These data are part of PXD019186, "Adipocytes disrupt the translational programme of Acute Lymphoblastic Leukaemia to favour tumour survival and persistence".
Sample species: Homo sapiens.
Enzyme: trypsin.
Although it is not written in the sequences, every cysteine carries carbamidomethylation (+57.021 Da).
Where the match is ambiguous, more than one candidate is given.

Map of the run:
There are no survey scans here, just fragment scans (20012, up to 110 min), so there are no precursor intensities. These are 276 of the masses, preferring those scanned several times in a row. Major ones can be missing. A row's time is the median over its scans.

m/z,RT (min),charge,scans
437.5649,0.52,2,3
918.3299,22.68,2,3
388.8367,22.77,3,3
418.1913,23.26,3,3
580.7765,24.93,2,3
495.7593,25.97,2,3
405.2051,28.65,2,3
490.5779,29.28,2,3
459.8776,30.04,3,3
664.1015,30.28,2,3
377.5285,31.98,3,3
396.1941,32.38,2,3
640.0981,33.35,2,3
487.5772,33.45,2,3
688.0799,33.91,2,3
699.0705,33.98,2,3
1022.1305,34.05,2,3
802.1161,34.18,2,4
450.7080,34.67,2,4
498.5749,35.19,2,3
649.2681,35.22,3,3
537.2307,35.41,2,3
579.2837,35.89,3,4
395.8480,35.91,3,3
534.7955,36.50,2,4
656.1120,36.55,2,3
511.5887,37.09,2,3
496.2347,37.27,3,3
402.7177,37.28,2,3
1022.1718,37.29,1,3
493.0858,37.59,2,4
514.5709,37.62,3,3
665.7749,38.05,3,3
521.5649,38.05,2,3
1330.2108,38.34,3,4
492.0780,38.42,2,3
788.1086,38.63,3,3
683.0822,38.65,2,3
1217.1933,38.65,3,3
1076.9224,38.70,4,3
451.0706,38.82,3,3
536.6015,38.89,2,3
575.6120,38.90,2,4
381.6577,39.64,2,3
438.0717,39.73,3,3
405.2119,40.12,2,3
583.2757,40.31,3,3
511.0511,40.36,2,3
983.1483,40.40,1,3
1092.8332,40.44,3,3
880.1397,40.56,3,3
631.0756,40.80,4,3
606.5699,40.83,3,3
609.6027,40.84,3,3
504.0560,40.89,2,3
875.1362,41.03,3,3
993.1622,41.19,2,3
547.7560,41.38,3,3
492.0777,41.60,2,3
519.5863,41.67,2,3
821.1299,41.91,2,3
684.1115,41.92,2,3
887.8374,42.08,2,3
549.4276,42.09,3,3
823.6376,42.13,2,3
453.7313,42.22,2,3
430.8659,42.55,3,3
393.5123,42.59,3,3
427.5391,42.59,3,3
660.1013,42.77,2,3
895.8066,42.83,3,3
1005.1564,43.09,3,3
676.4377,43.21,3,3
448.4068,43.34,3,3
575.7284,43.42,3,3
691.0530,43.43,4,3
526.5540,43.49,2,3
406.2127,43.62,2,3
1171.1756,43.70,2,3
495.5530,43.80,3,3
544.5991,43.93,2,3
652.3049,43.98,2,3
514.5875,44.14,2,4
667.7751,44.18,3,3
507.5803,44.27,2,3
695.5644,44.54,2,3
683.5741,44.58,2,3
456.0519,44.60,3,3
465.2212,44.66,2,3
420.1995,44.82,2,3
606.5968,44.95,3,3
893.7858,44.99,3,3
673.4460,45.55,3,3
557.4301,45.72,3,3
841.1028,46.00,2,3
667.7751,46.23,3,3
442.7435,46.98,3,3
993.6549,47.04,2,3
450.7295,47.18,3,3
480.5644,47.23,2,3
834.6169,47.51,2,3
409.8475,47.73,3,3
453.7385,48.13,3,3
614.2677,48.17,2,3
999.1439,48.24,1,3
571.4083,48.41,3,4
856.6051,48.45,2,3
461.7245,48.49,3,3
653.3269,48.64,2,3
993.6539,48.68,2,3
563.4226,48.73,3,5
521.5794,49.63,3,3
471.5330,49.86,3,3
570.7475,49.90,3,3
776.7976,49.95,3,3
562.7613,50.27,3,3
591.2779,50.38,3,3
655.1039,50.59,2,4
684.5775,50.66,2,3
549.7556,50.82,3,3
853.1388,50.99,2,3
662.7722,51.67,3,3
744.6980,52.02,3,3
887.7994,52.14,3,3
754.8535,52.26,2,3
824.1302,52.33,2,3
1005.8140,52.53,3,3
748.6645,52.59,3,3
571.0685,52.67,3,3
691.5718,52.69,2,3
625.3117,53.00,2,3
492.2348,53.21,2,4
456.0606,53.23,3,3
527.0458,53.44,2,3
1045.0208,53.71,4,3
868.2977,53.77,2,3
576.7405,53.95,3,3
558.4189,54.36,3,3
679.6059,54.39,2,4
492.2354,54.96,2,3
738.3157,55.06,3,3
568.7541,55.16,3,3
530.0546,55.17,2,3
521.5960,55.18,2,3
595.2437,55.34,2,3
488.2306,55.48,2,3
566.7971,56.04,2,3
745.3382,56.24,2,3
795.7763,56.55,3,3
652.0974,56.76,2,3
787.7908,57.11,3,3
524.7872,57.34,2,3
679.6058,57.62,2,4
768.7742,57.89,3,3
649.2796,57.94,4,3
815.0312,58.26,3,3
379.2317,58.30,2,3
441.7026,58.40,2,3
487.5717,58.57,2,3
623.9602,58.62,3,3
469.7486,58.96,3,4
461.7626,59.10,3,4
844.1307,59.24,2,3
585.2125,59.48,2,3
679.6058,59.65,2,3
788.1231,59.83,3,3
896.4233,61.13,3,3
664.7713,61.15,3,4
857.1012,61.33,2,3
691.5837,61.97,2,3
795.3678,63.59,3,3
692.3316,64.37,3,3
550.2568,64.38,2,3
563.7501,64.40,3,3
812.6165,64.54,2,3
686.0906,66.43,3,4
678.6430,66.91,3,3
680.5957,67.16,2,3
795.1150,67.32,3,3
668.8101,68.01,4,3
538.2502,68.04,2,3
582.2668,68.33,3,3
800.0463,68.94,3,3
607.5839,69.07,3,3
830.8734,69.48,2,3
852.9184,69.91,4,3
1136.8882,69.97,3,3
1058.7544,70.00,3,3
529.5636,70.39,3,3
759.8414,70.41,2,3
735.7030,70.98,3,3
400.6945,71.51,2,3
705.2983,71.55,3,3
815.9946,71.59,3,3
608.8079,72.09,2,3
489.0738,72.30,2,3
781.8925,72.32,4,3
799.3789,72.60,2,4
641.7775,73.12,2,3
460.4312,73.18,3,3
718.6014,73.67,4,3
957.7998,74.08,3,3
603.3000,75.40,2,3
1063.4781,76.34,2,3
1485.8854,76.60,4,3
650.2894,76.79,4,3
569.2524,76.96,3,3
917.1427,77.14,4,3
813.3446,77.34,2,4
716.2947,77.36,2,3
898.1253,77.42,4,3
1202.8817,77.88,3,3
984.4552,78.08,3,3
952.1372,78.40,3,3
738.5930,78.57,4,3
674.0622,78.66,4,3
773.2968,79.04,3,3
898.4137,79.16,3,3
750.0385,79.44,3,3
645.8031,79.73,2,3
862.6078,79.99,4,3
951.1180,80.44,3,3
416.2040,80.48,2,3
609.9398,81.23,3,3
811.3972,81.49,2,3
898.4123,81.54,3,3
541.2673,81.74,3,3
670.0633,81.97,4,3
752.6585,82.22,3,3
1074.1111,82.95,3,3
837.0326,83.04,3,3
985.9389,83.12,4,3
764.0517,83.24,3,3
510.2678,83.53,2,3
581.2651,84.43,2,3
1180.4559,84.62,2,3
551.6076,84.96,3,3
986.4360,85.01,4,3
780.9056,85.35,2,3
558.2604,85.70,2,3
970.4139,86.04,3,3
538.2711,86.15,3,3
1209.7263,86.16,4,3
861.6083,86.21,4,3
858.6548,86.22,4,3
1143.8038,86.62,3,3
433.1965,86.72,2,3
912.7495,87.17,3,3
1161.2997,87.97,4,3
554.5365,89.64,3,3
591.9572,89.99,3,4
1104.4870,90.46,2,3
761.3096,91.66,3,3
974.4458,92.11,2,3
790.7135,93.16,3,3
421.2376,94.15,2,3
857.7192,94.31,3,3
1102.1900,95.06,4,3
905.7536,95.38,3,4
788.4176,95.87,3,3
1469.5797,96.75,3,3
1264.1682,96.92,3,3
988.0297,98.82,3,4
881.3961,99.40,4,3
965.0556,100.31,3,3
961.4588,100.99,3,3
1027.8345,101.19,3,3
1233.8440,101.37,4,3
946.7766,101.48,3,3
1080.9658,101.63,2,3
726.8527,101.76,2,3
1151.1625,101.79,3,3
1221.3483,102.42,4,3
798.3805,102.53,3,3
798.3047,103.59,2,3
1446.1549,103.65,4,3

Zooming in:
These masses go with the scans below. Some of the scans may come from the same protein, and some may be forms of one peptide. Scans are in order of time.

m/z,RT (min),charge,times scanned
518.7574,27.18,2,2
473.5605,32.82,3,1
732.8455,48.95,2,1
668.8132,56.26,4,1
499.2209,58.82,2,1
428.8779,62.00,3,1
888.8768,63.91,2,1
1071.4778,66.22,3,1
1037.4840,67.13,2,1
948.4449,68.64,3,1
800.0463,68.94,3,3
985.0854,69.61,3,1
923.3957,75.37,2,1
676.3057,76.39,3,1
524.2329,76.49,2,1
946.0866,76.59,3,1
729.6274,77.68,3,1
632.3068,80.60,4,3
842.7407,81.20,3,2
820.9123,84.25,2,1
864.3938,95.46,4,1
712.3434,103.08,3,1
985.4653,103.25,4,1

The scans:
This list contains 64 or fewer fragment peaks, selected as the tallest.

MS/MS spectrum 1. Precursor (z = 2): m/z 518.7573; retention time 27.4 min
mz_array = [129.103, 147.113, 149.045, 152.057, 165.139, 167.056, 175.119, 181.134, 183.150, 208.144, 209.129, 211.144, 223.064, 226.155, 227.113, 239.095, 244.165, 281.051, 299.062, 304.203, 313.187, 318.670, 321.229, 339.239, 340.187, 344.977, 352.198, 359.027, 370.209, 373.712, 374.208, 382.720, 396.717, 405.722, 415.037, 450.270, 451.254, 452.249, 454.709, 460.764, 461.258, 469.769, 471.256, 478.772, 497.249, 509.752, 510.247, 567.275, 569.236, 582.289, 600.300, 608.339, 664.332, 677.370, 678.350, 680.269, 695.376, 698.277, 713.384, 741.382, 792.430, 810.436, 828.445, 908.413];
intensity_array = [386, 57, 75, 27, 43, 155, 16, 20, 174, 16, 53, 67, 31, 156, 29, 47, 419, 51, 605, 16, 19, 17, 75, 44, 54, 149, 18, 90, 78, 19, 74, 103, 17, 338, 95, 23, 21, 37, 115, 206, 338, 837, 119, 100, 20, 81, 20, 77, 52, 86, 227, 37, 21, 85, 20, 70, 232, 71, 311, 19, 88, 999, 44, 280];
Matches:
1) KPIETGS[+79.9663]PK, 98%
Protein: Serine/arginine-rich splicing factor 11 (SRSF11, Q05519)
Peak identities: 810.436 y8-H3PO4+ | 469.769 parent-H3PO4++ | 244.165 y2+ | 129.103 y1-H2O+ | 405.722 y8-H3PO4++ | 713.384 y7-H3PO4+ | 908.413 y8+ | 695.376 b7-H3PO4+ | 600.300 y6-H3PO4+ | 183.150 int(PI-CO) | 226.155 b2+ | 471.256 y5-H3PO4+ | 454.709 y8++ | 792.430 b8-H3PO4+ | 509.752 parent-H2O++ | 370.209 y4-H3PO4+ | 321.229 b3-H2O+ | 698.277 y6+ | 680.269 y6-H2O+ | 211.144 int(PI) | 147.113 y1+ | 340.187 int(PIE) | 209.129 b2-NH3+ | 569.236 y5+ | 339.239 b3+ | 608.339 b6-H2O+ | 450.270 b4-H2O+ | 451.254 b4-NH3+ | 510.247 parent-NH3++ | 313.187 y3-H3PO4+ | 396.717 b8-H3PO4++ | 208.144 b2-H2O+

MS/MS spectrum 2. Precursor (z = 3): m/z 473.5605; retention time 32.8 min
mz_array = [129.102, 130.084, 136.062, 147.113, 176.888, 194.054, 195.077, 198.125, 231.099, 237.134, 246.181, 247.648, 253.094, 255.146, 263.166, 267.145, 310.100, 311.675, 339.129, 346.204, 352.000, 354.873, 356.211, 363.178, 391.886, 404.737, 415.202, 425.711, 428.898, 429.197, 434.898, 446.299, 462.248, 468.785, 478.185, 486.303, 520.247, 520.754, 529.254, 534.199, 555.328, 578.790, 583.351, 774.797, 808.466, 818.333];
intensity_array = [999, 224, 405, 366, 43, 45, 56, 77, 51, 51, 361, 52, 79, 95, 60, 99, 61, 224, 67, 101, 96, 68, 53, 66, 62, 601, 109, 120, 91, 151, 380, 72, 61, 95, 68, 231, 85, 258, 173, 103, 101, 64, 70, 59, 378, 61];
Matches:
1) EES[+79.9663]GKPGAHVTVK, 99%
Protein: Heterogeneous nuclear ribonucleoproteins A2/B1 (HNRNPA2B1, P22626)
Peak identities: 129.102 y1-H2O+ | 404.737 y8++ | 808.466 y8+ | 147.113 y1+ | 246.181 y2+ | 130.084 y1-NH3+ | 468.785 y9++ | 446.299 y4+ | 583.351 y5+ | 478.185 b9-H2O++ | 363.178 int(PGAH) | 462.248 int(PGAHV) | 356.211 y7++ | 231.099 a2+

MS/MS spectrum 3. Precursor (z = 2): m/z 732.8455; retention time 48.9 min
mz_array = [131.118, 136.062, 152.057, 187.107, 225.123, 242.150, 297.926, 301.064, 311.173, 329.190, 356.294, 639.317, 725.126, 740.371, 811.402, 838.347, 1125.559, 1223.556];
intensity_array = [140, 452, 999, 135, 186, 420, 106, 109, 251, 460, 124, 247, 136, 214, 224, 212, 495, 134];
Matches:
1) LQSVQATGPSS[+79.9663]PGR, 75%
2) LQSVQATGPS[+79.9663]SPGR, 15%
The site of the modification is ambiguous.
Protein: Colorectal mutant cancer protein (MCC, P23508)
Peak identities (first sequence): 1125.559 y12-H3PO4+ | 329.190 y3+ | 242.150 b2+ | 311.173 b3-H2O+ | 639.317 y7-H3PO4+ | 811.402 y9-H3PO4+ | 740.371 y8-H3PO4+ | 838.347 y8+ | 225.123 b2-NH3+ | 187.107 int(SV) | 1223.556 y12+

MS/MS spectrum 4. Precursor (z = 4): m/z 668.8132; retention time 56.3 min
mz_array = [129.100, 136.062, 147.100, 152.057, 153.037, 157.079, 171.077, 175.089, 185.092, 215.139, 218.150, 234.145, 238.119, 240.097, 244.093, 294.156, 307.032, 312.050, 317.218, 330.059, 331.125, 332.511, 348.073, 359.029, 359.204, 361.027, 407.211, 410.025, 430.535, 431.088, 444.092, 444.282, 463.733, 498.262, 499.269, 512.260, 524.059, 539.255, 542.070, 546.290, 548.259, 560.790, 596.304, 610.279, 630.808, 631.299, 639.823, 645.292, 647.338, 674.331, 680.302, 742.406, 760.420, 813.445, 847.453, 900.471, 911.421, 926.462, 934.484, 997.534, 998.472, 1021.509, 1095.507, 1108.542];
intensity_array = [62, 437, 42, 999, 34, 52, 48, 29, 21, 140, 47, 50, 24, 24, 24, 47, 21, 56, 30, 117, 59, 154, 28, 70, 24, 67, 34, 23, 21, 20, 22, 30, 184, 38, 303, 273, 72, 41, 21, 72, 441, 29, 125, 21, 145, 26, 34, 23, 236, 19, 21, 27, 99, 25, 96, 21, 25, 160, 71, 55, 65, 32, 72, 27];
Matches:
1) GVHIHQAGGS[+79.9663]PPASSTSSSSLTNDVAK, 99%
Protein: Regulatory-associated protein of mTOR (RPTOR, Q8N122)
Peak identities: 512.260 b11-H3PO4++ | 647.338 y6+ | 463.733 b10-H3PO4++ | 926.462 b10-H3PO4+ | 596.304 b13-H3PO4++ | 760.420 y7+ | 847.453 y8+ | 546.290 y5+ | 934.484 y9+ | 129.100 a2+ | 331.125 int(TND) | 218.150 y2+ | 294.156 b3+ | 639.823 b14-H3PO4++ | 1021.509 y10+ | 317.218 y3+ | 560.790 b12-H3PO4++ | 742.406 y7-H2O+ | 1108.542 y11+ | 645.292 b13++ | 430.535 b13+++ | 680.302 b14-NH3++

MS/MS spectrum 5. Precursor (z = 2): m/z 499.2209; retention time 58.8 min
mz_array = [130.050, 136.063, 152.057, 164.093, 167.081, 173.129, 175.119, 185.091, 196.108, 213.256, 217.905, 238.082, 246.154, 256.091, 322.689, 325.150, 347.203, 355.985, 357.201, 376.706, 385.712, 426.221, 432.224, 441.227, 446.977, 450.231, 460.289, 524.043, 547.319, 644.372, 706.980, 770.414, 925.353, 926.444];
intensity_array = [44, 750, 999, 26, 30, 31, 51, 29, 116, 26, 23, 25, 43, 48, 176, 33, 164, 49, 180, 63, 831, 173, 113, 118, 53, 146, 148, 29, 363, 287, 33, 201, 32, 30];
Matches:
1) [+42.0106]-SGS[+79.9663]PSLTAR, 99%
Protein: Isoform 5 of RNA-binding protein 10 (RBM10, P98175-5)
Peak identities: 385.712 y8-H3PO4++ | 547.319 y5+ | 644.372 y6+ | 770.414 y8-H3PO4+ | 357.201 y7-H3PO4++ | 322.689 y6++ | 347.203 y3+ | 460.289 y4+ | 450.231 parent-H3PO4++ | 175.119 y1+ | 256.091 b3-H3PO4+ | 130.050 b1+ | 246.154 y2+ | 167.081 int(PS-H2O) | 185.091 int(PS)

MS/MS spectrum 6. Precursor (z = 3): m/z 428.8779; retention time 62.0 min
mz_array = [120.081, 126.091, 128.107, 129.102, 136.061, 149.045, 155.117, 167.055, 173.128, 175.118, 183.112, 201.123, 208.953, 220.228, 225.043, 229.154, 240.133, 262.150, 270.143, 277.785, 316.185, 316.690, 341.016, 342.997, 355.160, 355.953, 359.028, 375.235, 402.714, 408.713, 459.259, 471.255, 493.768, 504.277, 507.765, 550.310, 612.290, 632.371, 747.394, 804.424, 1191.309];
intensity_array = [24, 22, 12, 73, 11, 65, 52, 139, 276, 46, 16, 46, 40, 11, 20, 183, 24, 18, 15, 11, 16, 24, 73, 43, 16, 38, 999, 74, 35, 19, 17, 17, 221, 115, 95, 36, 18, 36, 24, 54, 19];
Matches:
1) SLS[+79.9663]LGDKEISR, 99%
Protein: Synergin gamma (SYNRG, Q9UMZ2)
Peak identities: 173.128 a2+ | 493.768 y9-H3PO4++ | 504.277 y4+ | 375.235 y3+ | 804.424 y7+ | 175.118 y1+ | 201.123 b2+ | 632.371 y5+ | 550.310 y10-H3PO4++ | 402.714 y7++ | 747.394 y6+ | 316.690 y5++ | 262.150 y2+ | 459.259 y8++ | 183.112 b2-H2O+ | 270.143 b3-H3PO4+

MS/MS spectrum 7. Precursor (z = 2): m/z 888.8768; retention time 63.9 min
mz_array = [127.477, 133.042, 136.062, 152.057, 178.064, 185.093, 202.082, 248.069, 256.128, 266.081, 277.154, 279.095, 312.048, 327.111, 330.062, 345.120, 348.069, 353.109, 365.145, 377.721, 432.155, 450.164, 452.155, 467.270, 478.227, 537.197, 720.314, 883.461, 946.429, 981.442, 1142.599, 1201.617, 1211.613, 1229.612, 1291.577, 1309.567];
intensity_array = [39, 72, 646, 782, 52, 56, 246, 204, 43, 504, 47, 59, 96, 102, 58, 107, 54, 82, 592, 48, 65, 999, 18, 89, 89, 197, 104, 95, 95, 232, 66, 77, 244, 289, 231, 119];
Matches:
1) RLS[+79.9663]QSSLESATSPSCS, 40%
2) RLSQSS[+79.9663]LESATSPSCS, 30%
3) RLSQS[+79.9663]SLESATSPSCS, 20%
The site of the modification is ambiguous.
Protein: Regulating synaptic membrane exocytosis protein 3 (RIMS3, Q9UJD0)
Peak identities (first sequence): 450.164 y4+ | 266.081 y2+ | 1229.612 b12-H3PO4+ | 981.442 b8+ | 248.069 y2-H2O+ | 537.197 y5+ | 1309.567 b12-H2O+ | 345.120 int(PSC) | 327.111 int(PSC-H2O) | 883.461 b8-H3PO4+ | 467.270 b4-H3PO4+ | 353.109 y3+ | 133.042 immonium C(cam) | 432.155 y4-H2O+ | 185.093 int(SP)

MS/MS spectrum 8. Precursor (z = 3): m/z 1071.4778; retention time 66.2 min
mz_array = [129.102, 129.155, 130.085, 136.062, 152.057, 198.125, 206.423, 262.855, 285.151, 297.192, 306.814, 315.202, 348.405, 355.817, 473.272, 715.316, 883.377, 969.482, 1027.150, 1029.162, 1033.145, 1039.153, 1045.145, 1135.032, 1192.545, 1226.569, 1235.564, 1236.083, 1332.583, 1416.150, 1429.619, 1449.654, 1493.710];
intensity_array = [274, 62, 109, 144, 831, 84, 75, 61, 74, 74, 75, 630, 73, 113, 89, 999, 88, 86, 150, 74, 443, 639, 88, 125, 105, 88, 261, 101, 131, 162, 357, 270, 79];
Matches:
1) KS[+79.9663]SFNVSDVARPEAAGSPPEEGGCTEGTPAK, 30%
2) KSS[+79.9663]FNVSDVARPEAAGSPPEEGGCTEGTPAK, 20%
The site of the modification is ambiguous.
Protein: Rho GTPase-activating protein 45 (ARHGAP45, Q92619), if the peptide is right
Peak identities (first sequence): 715.316 y14++ | 315.202 y3+ | 1429.619 y14+ | 129.102 y1-H2O+ | 1235.564 y25++ | 1332.583 y13+ | 130.085 y1-NH3+ | 473.272 y5+ | 1226.569 y25-H2O++ | 198.125 b2-H3PO4+ | 285.151 b3-H3PO4+ | 297.192 y3-H2O+

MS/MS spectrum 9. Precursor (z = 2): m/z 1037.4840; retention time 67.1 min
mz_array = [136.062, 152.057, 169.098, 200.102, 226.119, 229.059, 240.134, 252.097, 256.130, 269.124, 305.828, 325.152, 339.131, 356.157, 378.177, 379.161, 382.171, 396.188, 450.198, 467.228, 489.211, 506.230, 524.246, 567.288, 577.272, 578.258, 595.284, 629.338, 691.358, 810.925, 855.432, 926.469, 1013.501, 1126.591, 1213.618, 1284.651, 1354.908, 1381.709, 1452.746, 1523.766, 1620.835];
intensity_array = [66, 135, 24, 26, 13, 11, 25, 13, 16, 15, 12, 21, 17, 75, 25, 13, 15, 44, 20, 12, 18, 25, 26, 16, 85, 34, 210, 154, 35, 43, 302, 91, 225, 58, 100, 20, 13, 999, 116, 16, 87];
Matches:
1) AQSS[+79.9663]PAAPASLSAPEPASQAR, 65%
2) AQS[+79.9663]SPAAPASLSAPEPASQAR, 35%
The site of the modification is ambiguous.
Protein: Histone deacetylase 7 (HDAC7, Q8WUI4)
Peak identities (first sequence): 1381.709 y14+ | 855.432 y8+ | 1013.501 y10+ | 595.284 b7-H3PO4+ | 629.338 y6+ | 1452.746 y15+ | 1213.618 y12+ | 926.469 y9+ | 1620.835 y17+ | 356.157 b4-H3PO4+ | 1126.591 y11+ | 810.925 y17++ | 691.358 y14++ | 524.246 b6-H3PO4+ | 200.102 b2+ | 240.134 int(PAA) | 169.098 int(PA) | 1284.651 y13+ | 256.130 int(PAS) | 269.124 b3-H2O+

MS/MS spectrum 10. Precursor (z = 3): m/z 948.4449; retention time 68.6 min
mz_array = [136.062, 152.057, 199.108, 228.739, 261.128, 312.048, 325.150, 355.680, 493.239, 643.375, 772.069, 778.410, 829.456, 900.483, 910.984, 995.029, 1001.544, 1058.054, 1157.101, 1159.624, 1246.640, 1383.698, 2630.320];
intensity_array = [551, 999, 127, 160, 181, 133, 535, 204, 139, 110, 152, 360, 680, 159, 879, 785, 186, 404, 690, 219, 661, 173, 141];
Matches:
1) ESSEPTGS[+79.9663]PAPVIQHSSATAPSNGLSVR, 90%
Protein: Cyclic AMP-dependent transcription factor ATF-7 (ATF7, P17544)
Peak identities: 910.984 y18++ | 995.029 y20++ | 1157.101 y24-H3PO4++ | 829.456 y8+ | 1246.640 y13+ | 1058.054 y22-H3PO4++ | 1001.544 y10+ | 1383.698 y14+ | 900.483 y9+ | 199.108 int(PT)

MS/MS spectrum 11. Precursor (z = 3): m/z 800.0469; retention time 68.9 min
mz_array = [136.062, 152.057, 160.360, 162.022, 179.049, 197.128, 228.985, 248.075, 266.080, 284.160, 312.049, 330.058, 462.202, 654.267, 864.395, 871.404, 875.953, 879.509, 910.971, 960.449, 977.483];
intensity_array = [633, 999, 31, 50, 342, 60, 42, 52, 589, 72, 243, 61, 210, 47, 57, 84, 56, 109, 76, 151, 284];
Matches: not identified

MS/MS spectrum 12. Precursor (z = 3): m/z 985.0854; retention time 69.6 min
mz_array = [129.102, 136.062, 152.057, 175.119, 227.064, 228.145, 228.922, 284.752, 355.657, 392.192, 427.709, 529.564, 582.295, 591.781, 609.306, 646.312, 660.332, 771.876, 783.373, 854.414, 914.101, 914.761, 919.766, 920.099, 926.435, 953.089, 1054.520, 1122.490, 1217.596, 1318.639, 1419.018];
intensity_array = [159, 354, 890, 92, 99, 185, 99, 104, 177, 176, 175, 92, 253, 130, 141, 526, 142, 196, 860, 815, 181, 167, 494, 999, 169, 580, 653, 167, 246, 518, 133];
Matches:
1) RAPSTS[+79.9663]PS[+79.9663]FEGTQETYTVAHEENVR, 40%
2) RAPSTS[+79.9663]PSFEGT[+79.9663]QETYTVAHEENVR, 20%
3) RAPS[+79.9663]TSPS[+79.9663]FEGTQETYTVAHEENVR, 10%
4) RAPST[+79.9663]SPS[+79.9663]FEGTQETYTVAHEENVR, 5%
The site of the modification is ambiguous.
Protein: MAPK regulated corepressor interacting protein 2 (MCRIP2, Q9BUT9), if the peptide is right
Peak identities (first sequence): 783.373 y6+ | 854.414 y7+ | 1054.520 y9+ | 646.312 y5+ | 1318.639 y11+ | 582.295 b6-H3PO4+ | 1217.596 y10+ | 228.145 b2+ | 392.192 y6++ | 427.709 y7++ | 609.306 y10++ | 175.119 y1+

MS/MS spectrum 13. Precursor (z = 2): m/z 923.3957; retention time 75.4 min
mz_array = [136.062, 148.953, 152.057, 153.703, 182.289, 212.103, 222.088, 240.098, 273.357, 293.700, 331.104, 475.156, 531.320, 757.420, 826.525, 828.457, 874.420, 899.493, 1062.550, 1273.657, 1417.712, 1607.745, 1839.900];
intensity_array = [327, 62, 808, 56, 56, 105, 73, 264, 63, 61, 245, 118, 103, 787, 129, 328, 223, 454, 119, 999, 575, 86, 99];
Matches:
1) T[+79.9663]SCGSPNYAAPEVISGR, 45%
2) TS[+79.9663]CGSPNYAAPEVISGR, 40%
3) TSCGS[+79.9663]PNYAAPEVISGR, 5%
The site of the modification is ambiguous.
Protein: 5'-AMP-activated protein kinase catalytic subunit alpha-1 (PRKAA1, Q13131) (or a close relative)
Peak identities (first sequence): 1273.657 y12+ | 757.420 y7+ | 1417.712 y14+ | 899.493 y9+ | 828.457 y8+ | 331.104 b3-H3PO4+ | 874.420 parent-H3PO4++ | 1062.550 y10+ | 475.156 b5-H3PO4+ | 212.103 int(PN) | 531.320 y5+

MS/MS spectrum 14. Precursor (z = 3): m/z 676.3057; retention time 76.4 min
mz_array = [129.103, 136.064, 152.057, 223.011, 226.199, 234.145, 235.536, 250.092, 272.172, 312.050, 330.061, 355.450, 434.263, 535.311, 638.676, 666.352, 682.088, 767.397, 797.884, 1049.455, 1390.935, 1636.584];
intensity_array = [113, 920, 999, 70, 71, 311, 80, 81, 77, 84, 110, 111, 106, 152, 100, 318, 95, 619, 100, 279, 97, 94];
Matches:
1) KETSFGS[+79.9663]SENITMTSLSK, 25%
2) KETSFGSS[+79.9663]ENITMTSLSK, 25%
3) KETS[+79.9663]FGSSENITMTSLSK, 25%
4) KET[+79.9663]SFGSSENITMTSLSK, 15%
The site of the modification is ambiguous.
Protein: Synergin gamma (SYNRG, Q9UMZ2)
Peak identities (first sequence): 767.397 y7+ | 666.352 y6+ | 234.145 y2+ | 1049.455 b10-H3PO4+ | 535.311 y5+ | 129.103 y1-H2O+ | 434.263 y4+

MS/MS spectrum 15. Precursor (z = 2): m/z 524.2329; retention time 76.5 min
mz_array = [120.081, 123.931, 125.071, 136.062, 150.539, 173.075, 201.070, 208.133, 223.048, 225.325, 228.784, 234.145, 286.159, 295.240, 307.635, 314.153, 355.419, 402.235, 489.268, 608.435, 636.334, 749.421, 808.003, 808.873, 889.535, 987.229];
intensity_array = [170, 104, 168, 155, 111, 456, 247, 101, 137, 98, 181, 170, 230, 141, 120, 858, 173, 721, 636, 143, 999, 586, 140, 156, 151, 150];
Matches:
1) S[+79.9663]MIFSPASK, 99%
Protein: Stromal interaction molecule 2 (STIM2, Q9P246)
Peak identities: 636.334 y6+ | 314.153 b3-H3PO4+ | 402.235 y4+ | 489.268 y5+ | 749.421 y7+ | 201.070 b2-H3PO4+ | 120.081 immonium F | 234.145 y2+

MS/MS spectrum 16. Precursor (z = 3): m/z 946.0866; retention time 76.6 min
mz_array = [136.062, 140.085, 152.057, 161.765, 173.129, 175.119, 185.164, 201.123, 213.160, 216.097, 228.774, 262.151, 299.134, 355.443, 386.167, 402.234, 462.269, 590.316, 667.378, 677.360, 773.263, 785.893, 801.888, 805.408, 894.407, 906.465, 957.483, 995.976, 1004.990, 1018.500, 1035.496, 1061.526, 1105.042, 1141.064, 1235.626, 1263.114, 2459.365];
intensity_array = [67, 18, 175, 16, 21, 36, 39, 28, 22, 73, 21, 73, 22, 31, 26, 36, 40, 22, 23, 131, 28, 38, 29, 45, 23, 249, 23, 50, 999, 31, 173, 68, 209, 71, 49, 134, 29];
Matches:
1) SQSSEGVSSLSSS[+79.9663]PSNSLETQSQSLSR, 75%
2) SQSSEGVSSLSSSPS[+79.9663]NSLETQSQSLSR, 5%
The site of the modification is ambiguous.
Protein: Ubiquitin conjugation factor E4 B (UBE4B, O95155), if the peptide is right
Peak identities (first sequence): 906.465 y8+ | 1035.496 y9+ | 677.360 y6+ | 216.097 b2+ | 262.151 y2+ | 1235.626 y11+ | 805.408 y7+ | 462.269 y4+ | 175.119 y1+ | 1018.500 y9-NH3+ | 801.888 y15-H3PO4++ | 386.167 int(PSNS) | 894.407 y16++ | 299.134 int(PSN) | 590.316 y5+

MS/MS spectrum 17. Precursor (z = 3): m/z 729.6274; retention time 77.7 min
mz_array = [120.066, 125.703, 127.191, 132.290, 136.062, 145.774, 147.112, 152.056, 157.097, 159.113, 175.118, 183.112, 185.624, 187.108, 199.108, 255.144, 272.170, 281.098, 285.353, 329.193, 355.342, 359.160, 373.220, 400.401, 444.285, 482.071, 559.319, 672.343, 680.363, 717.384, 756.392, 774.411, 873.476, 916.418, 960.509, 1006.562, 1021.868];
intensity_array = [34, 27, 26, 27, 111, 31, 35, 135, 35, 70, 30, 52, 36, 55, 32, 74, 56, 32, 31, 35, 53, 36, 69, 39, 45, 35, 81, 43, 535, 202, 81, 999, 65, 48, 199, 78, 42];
Matches:
1) TS[+79.9663]STCSNES[+79.9663]LSVGGTSVTPR, 15%
2) TS[+79.9663]STCS[+79.9663]NESLSVGGTSVTPR, 10%
3) TSS[+79.9663]TCSNES[+79.9663]LSVGGTSVTPR, 10%
4) TSSTCS[+79.9663]NES[+79.9663]LSVGGTSVTPR, 10%
The site of the modification is ambiguous.
Protein: TBC1 domain family member 4 (TBC1D4, O60343), if the peptide is right
Peak identities (first sequence): 774.411 y8+ | 717.384 y7+ | 960.509 y10+ | 756.392 y8-H2O+ | 559.319 y5+ | 255.144 y2-NH3+ | 159.113 int(SV-CO) | 373.220 y3+ | 873.476 y9+ | 272.170 y2+ | 187.108 int(SV) | 359.160 b4-H3PO4+ | 157.097 int(VG) | 199.108 int(TP) | 175.118 y1+

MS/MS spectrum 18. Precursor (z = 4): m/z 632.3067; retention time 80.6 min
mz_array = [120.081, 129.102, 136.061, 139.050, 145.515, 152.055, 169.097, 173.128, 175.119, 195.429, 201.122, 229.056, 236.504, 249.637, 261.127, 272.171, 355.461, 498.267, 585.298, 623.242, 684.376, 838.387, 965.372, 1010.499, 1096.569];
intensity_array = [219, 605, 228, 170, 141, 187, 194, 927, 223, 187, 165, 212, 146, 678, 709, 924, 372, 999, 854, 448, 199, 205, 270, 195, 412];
Matches:
1) KPSPSES[+79.9663]PEPWKPFPAVSPEPR, 50%
2) KPS[+79.9663]PSESPEPWKPFPAVSPEPR, 30%
3) KPSPS[+79.9663]ESPEPWKPFPAVSPEPR, 10%
The site of the modification is ambiguous.
Protein: Chromosome alignment-maintaining phosphoprotein 1 (CHAMP1, Q96JM3)
Peak identities (first sequence): 498.267 y4+ | 272.171 y2+ | 585.298 y5+ | 249.637 y4++ | 1096.569 y10+ | 175.119 y1+ | 120.081 immonium F | 169.097 int(PA)

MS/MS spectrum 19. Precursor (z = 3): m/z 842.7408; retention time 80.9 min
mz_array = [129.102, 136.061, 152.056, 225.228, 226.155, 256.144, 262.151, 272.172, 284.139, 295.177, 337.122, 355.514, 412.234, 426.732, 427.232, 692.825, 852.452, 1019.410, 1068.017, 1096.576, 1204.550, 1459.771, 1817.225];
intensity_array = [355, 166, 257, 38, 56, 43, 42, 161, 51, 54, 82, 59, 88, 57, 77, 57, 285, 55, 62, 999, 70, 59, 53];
Matches:
1) KPS[+79.9663]PSESPEPWKPFPAVSPEPR, 65%
2) KPSPSES[+79.9663]PEPWKPFPAVSPEPR, 20%
The site of the modification is ambiguous.
Protein: Chromosome alignment-maintaining phosphoprotein 1 (CHAMP1, Q96JM3)
Peak identities (first sequence): 1096.576 y10+ | 852.452 y8+ | 272.172 y2+ | 412.234 int(PWK) | 1204.550 b11-H3PO4+ | 426.732 y8++ | 226.155 b2+ | 1019.410 b9+ | 295.177 b3-H3PO4+ | 284.139 int(PW) | 256.144 int(PW-CO)

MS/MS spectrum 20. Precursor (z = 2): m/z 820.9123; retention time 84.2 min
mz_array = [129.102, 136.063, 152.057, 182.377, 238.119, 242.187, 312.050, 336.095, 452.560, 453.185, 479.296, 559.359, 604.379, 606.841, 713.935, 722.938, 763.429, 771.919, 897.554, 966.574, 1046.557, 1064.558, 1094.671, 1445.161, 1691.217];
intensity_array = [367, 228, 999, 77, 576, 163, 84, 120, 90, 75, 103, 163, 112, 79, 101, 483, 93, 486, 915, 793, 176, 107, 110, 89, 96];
Matches:
1) S[+79.9663]PALKS[+79.9663]PLQSVVVR, 90%
Protein: Thyroid hormone receptor-associated protein 3 (THRAP3, Q9Y2W1)
Peak identities: 897.554 y8+ | 966.574 y9-H3PO4+ | 238.119 b3-H3PO4+ | 771.919 parent-H3PO4++ | 1046.557 y9-H2O+ | 559.359 y5+ | 242.187 int(LK) | 336.095 b3+ | 604.379 y11-H3PO4++ | 1094.671 y10-H3PO4+ | 1064.558 y9+ | 479.296 b5-H3PO4+

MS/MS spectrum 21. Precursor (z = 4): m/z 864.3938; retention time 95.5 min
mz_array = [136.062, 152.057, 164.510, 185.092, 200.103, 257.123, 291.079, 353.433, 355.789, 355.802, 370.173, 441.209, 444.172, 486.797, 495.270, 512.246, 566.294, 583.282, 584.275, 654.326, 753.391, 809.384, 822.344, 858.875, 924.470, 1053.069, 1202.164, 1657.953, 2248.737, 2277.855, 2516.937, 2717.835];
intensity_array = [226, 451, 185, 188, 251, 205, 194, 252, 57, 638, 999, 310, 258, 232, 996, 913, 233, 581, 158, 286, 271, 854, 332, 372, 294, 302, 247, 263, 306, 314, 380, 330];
Matches:
1) [+42.0106]-AAQGAAAAVAAGTSGVAGEGEPGPGENAAAEGTAPS[+79.9663]PGR, 90%
Protein: Histone acetyltransferase KAT8 (KAT8, Q9H7Z6)
Peak identities: 370.173 b4+ | 495.270 y5-H3PO4+ | 512.246 b6+ | 809.384 y18-H3PO4++ | 583.282 b7+ | 822.344 y8+ | 441.209 b5+ | 654.326 b8+ | 753.391 b9+ | 200.103 int(AQ) | 257.123 int(AQG) | 185.092 b2+

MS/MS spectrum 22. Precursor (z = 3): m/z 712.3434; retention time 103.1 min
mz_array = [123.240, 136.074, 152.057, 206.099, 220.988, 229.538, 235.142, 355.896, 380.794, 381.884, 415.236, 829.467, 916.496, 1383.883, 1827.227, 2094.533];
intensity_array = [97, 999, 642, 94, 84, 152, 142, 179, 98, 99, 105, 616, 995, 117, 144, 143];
Matches: none found

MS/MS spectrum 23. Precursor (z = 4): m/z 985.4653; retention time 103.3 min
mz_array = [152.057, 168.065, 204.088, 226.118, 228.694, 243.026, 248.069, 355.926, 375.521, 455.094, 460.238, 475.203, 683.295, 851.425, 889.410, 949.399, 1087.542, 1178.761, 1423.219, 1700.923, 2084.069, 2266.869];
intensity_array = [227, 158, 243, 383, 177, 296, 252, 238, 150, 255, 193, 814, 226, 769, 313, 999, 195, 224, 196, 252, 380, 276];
Matches:
1) SCSSISTALPQVNEDLVSLPHQLPEASEPPQS[+79.9663]PSEK, 60%
Protein: Ubiquitin carboxyl-terminal hydrolase 36 (USP36, Q9P275), if the peptide is right
Peak identities: 949.399 y8+ | 475.203 y8++ | 851.425 y8-H3PO4+ | 226.118 int(PQ) | 889.410 b9-H2O+ | 248.069 b2+ | 683.295 int(PQVNED) | 460.238 y4+

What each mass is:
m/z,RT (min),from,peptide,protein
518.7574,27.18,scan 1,KPIETGS[+79.9663]PK,SRSF11
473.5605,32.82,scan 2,EES[+79.9663]GKPGAHVTVK,HNRNPA2B1
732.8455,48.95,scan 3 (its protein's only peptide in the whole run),LQSVQATGPSS[+79.9663]PGR (site uncertain),MCC (rests on one peptide)
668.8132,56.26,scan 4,GVHIHQAGGS[+79.9663]PPASSTSSSSLTNDVAK,RPTOR
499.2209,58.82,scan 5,[+42.0106]-SGS[+79.9663]PSLTAR,RBM10
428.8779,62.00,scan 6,SLS[+79.9663]LGDKEISR,SYNRG
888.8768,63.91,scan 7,RLS[+79.9663]QSSLESATSPSCS (site uncertain),RIMS3
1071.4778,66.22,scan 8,KS[+79.9663]SFNVSDVARPEAAGSPPEEGGCTEGTPAK (only a guess),"ARHGAP45, if the peptide is right"
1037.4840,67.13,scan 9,AQSS[+79.9663]PAAPASLSAPEPASQAR (site uncertain),HDAC7
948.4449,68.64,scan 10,ESSEPTGS[+79.9663]PAPVIQHSSATAPSNGLSVR,ATF7
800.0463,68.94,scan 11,no label,-
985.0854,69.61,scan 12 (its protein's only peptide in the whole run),RAPSTS[+79.9663]PS[+79.9663]FEGTQETYTVAHEENVR (only a guess),"MCRIP2, if the peptide is right (rests on one peptide)"
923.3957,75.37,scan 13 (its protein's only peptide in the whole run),T[+79.9663]SCGSPNYAAPEVISGR (site uncertain),PRKAA1 (or a close relative) (rests on one peptide)
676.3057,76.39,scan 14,KETSFGS[+79.9663]SENITMTSLSK (site uncertain),SYNRG
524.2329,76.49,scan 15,S[+79.9663]MIFSPASK,STIM2
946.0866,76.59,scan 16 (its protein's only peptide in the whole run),SQSSEGVSSLSSS[+79.9663]PSNSLETQSQSLSR (uncertain),"UBE4B, if the peptide is right (rests on one peptide)"
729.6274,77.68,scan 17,TS[+79.9663]STCSNES[+79.9663]LSVGGTSVTPR (only a guess),"TBC1D4, if the peptide is right"
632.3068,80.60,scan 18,KPSPSES[+79.9663]PEPWKPFPAVSPEPR (site uncertain),CHAMP1
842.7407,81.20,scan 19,KPS[+79.9663]PSESPEPWKPFPAVSPEPR (site uncertain),CHAMP1
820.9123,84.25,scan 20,S[+79.9663]PALKS[+79.9663]PLQSVVVR,THRAP3
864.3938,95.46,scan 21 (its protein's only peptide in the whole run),[+42.0106]-AAQGAAAAVAAGTSGVAGEGEPGPGENAAAEGTAPS[+79.9663]PGR,KAT8 (rests on one peptide)
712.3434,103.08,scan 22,no label,-
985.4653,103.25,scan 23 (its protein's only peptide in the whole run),SCSSISTALPQVNEDLVSLPHQLPEASEPPQS[+79.9663]PSEK (uncertain),"USP36, if the peptide is right (rests on one peptide)"

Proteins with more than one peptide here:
- Scans 6 and 14: 2 peptides of Synergin gamma (SYNRG, Q9UMZ2). These scans cover residues 929-946 and 1073-1083 of its 1314 residues.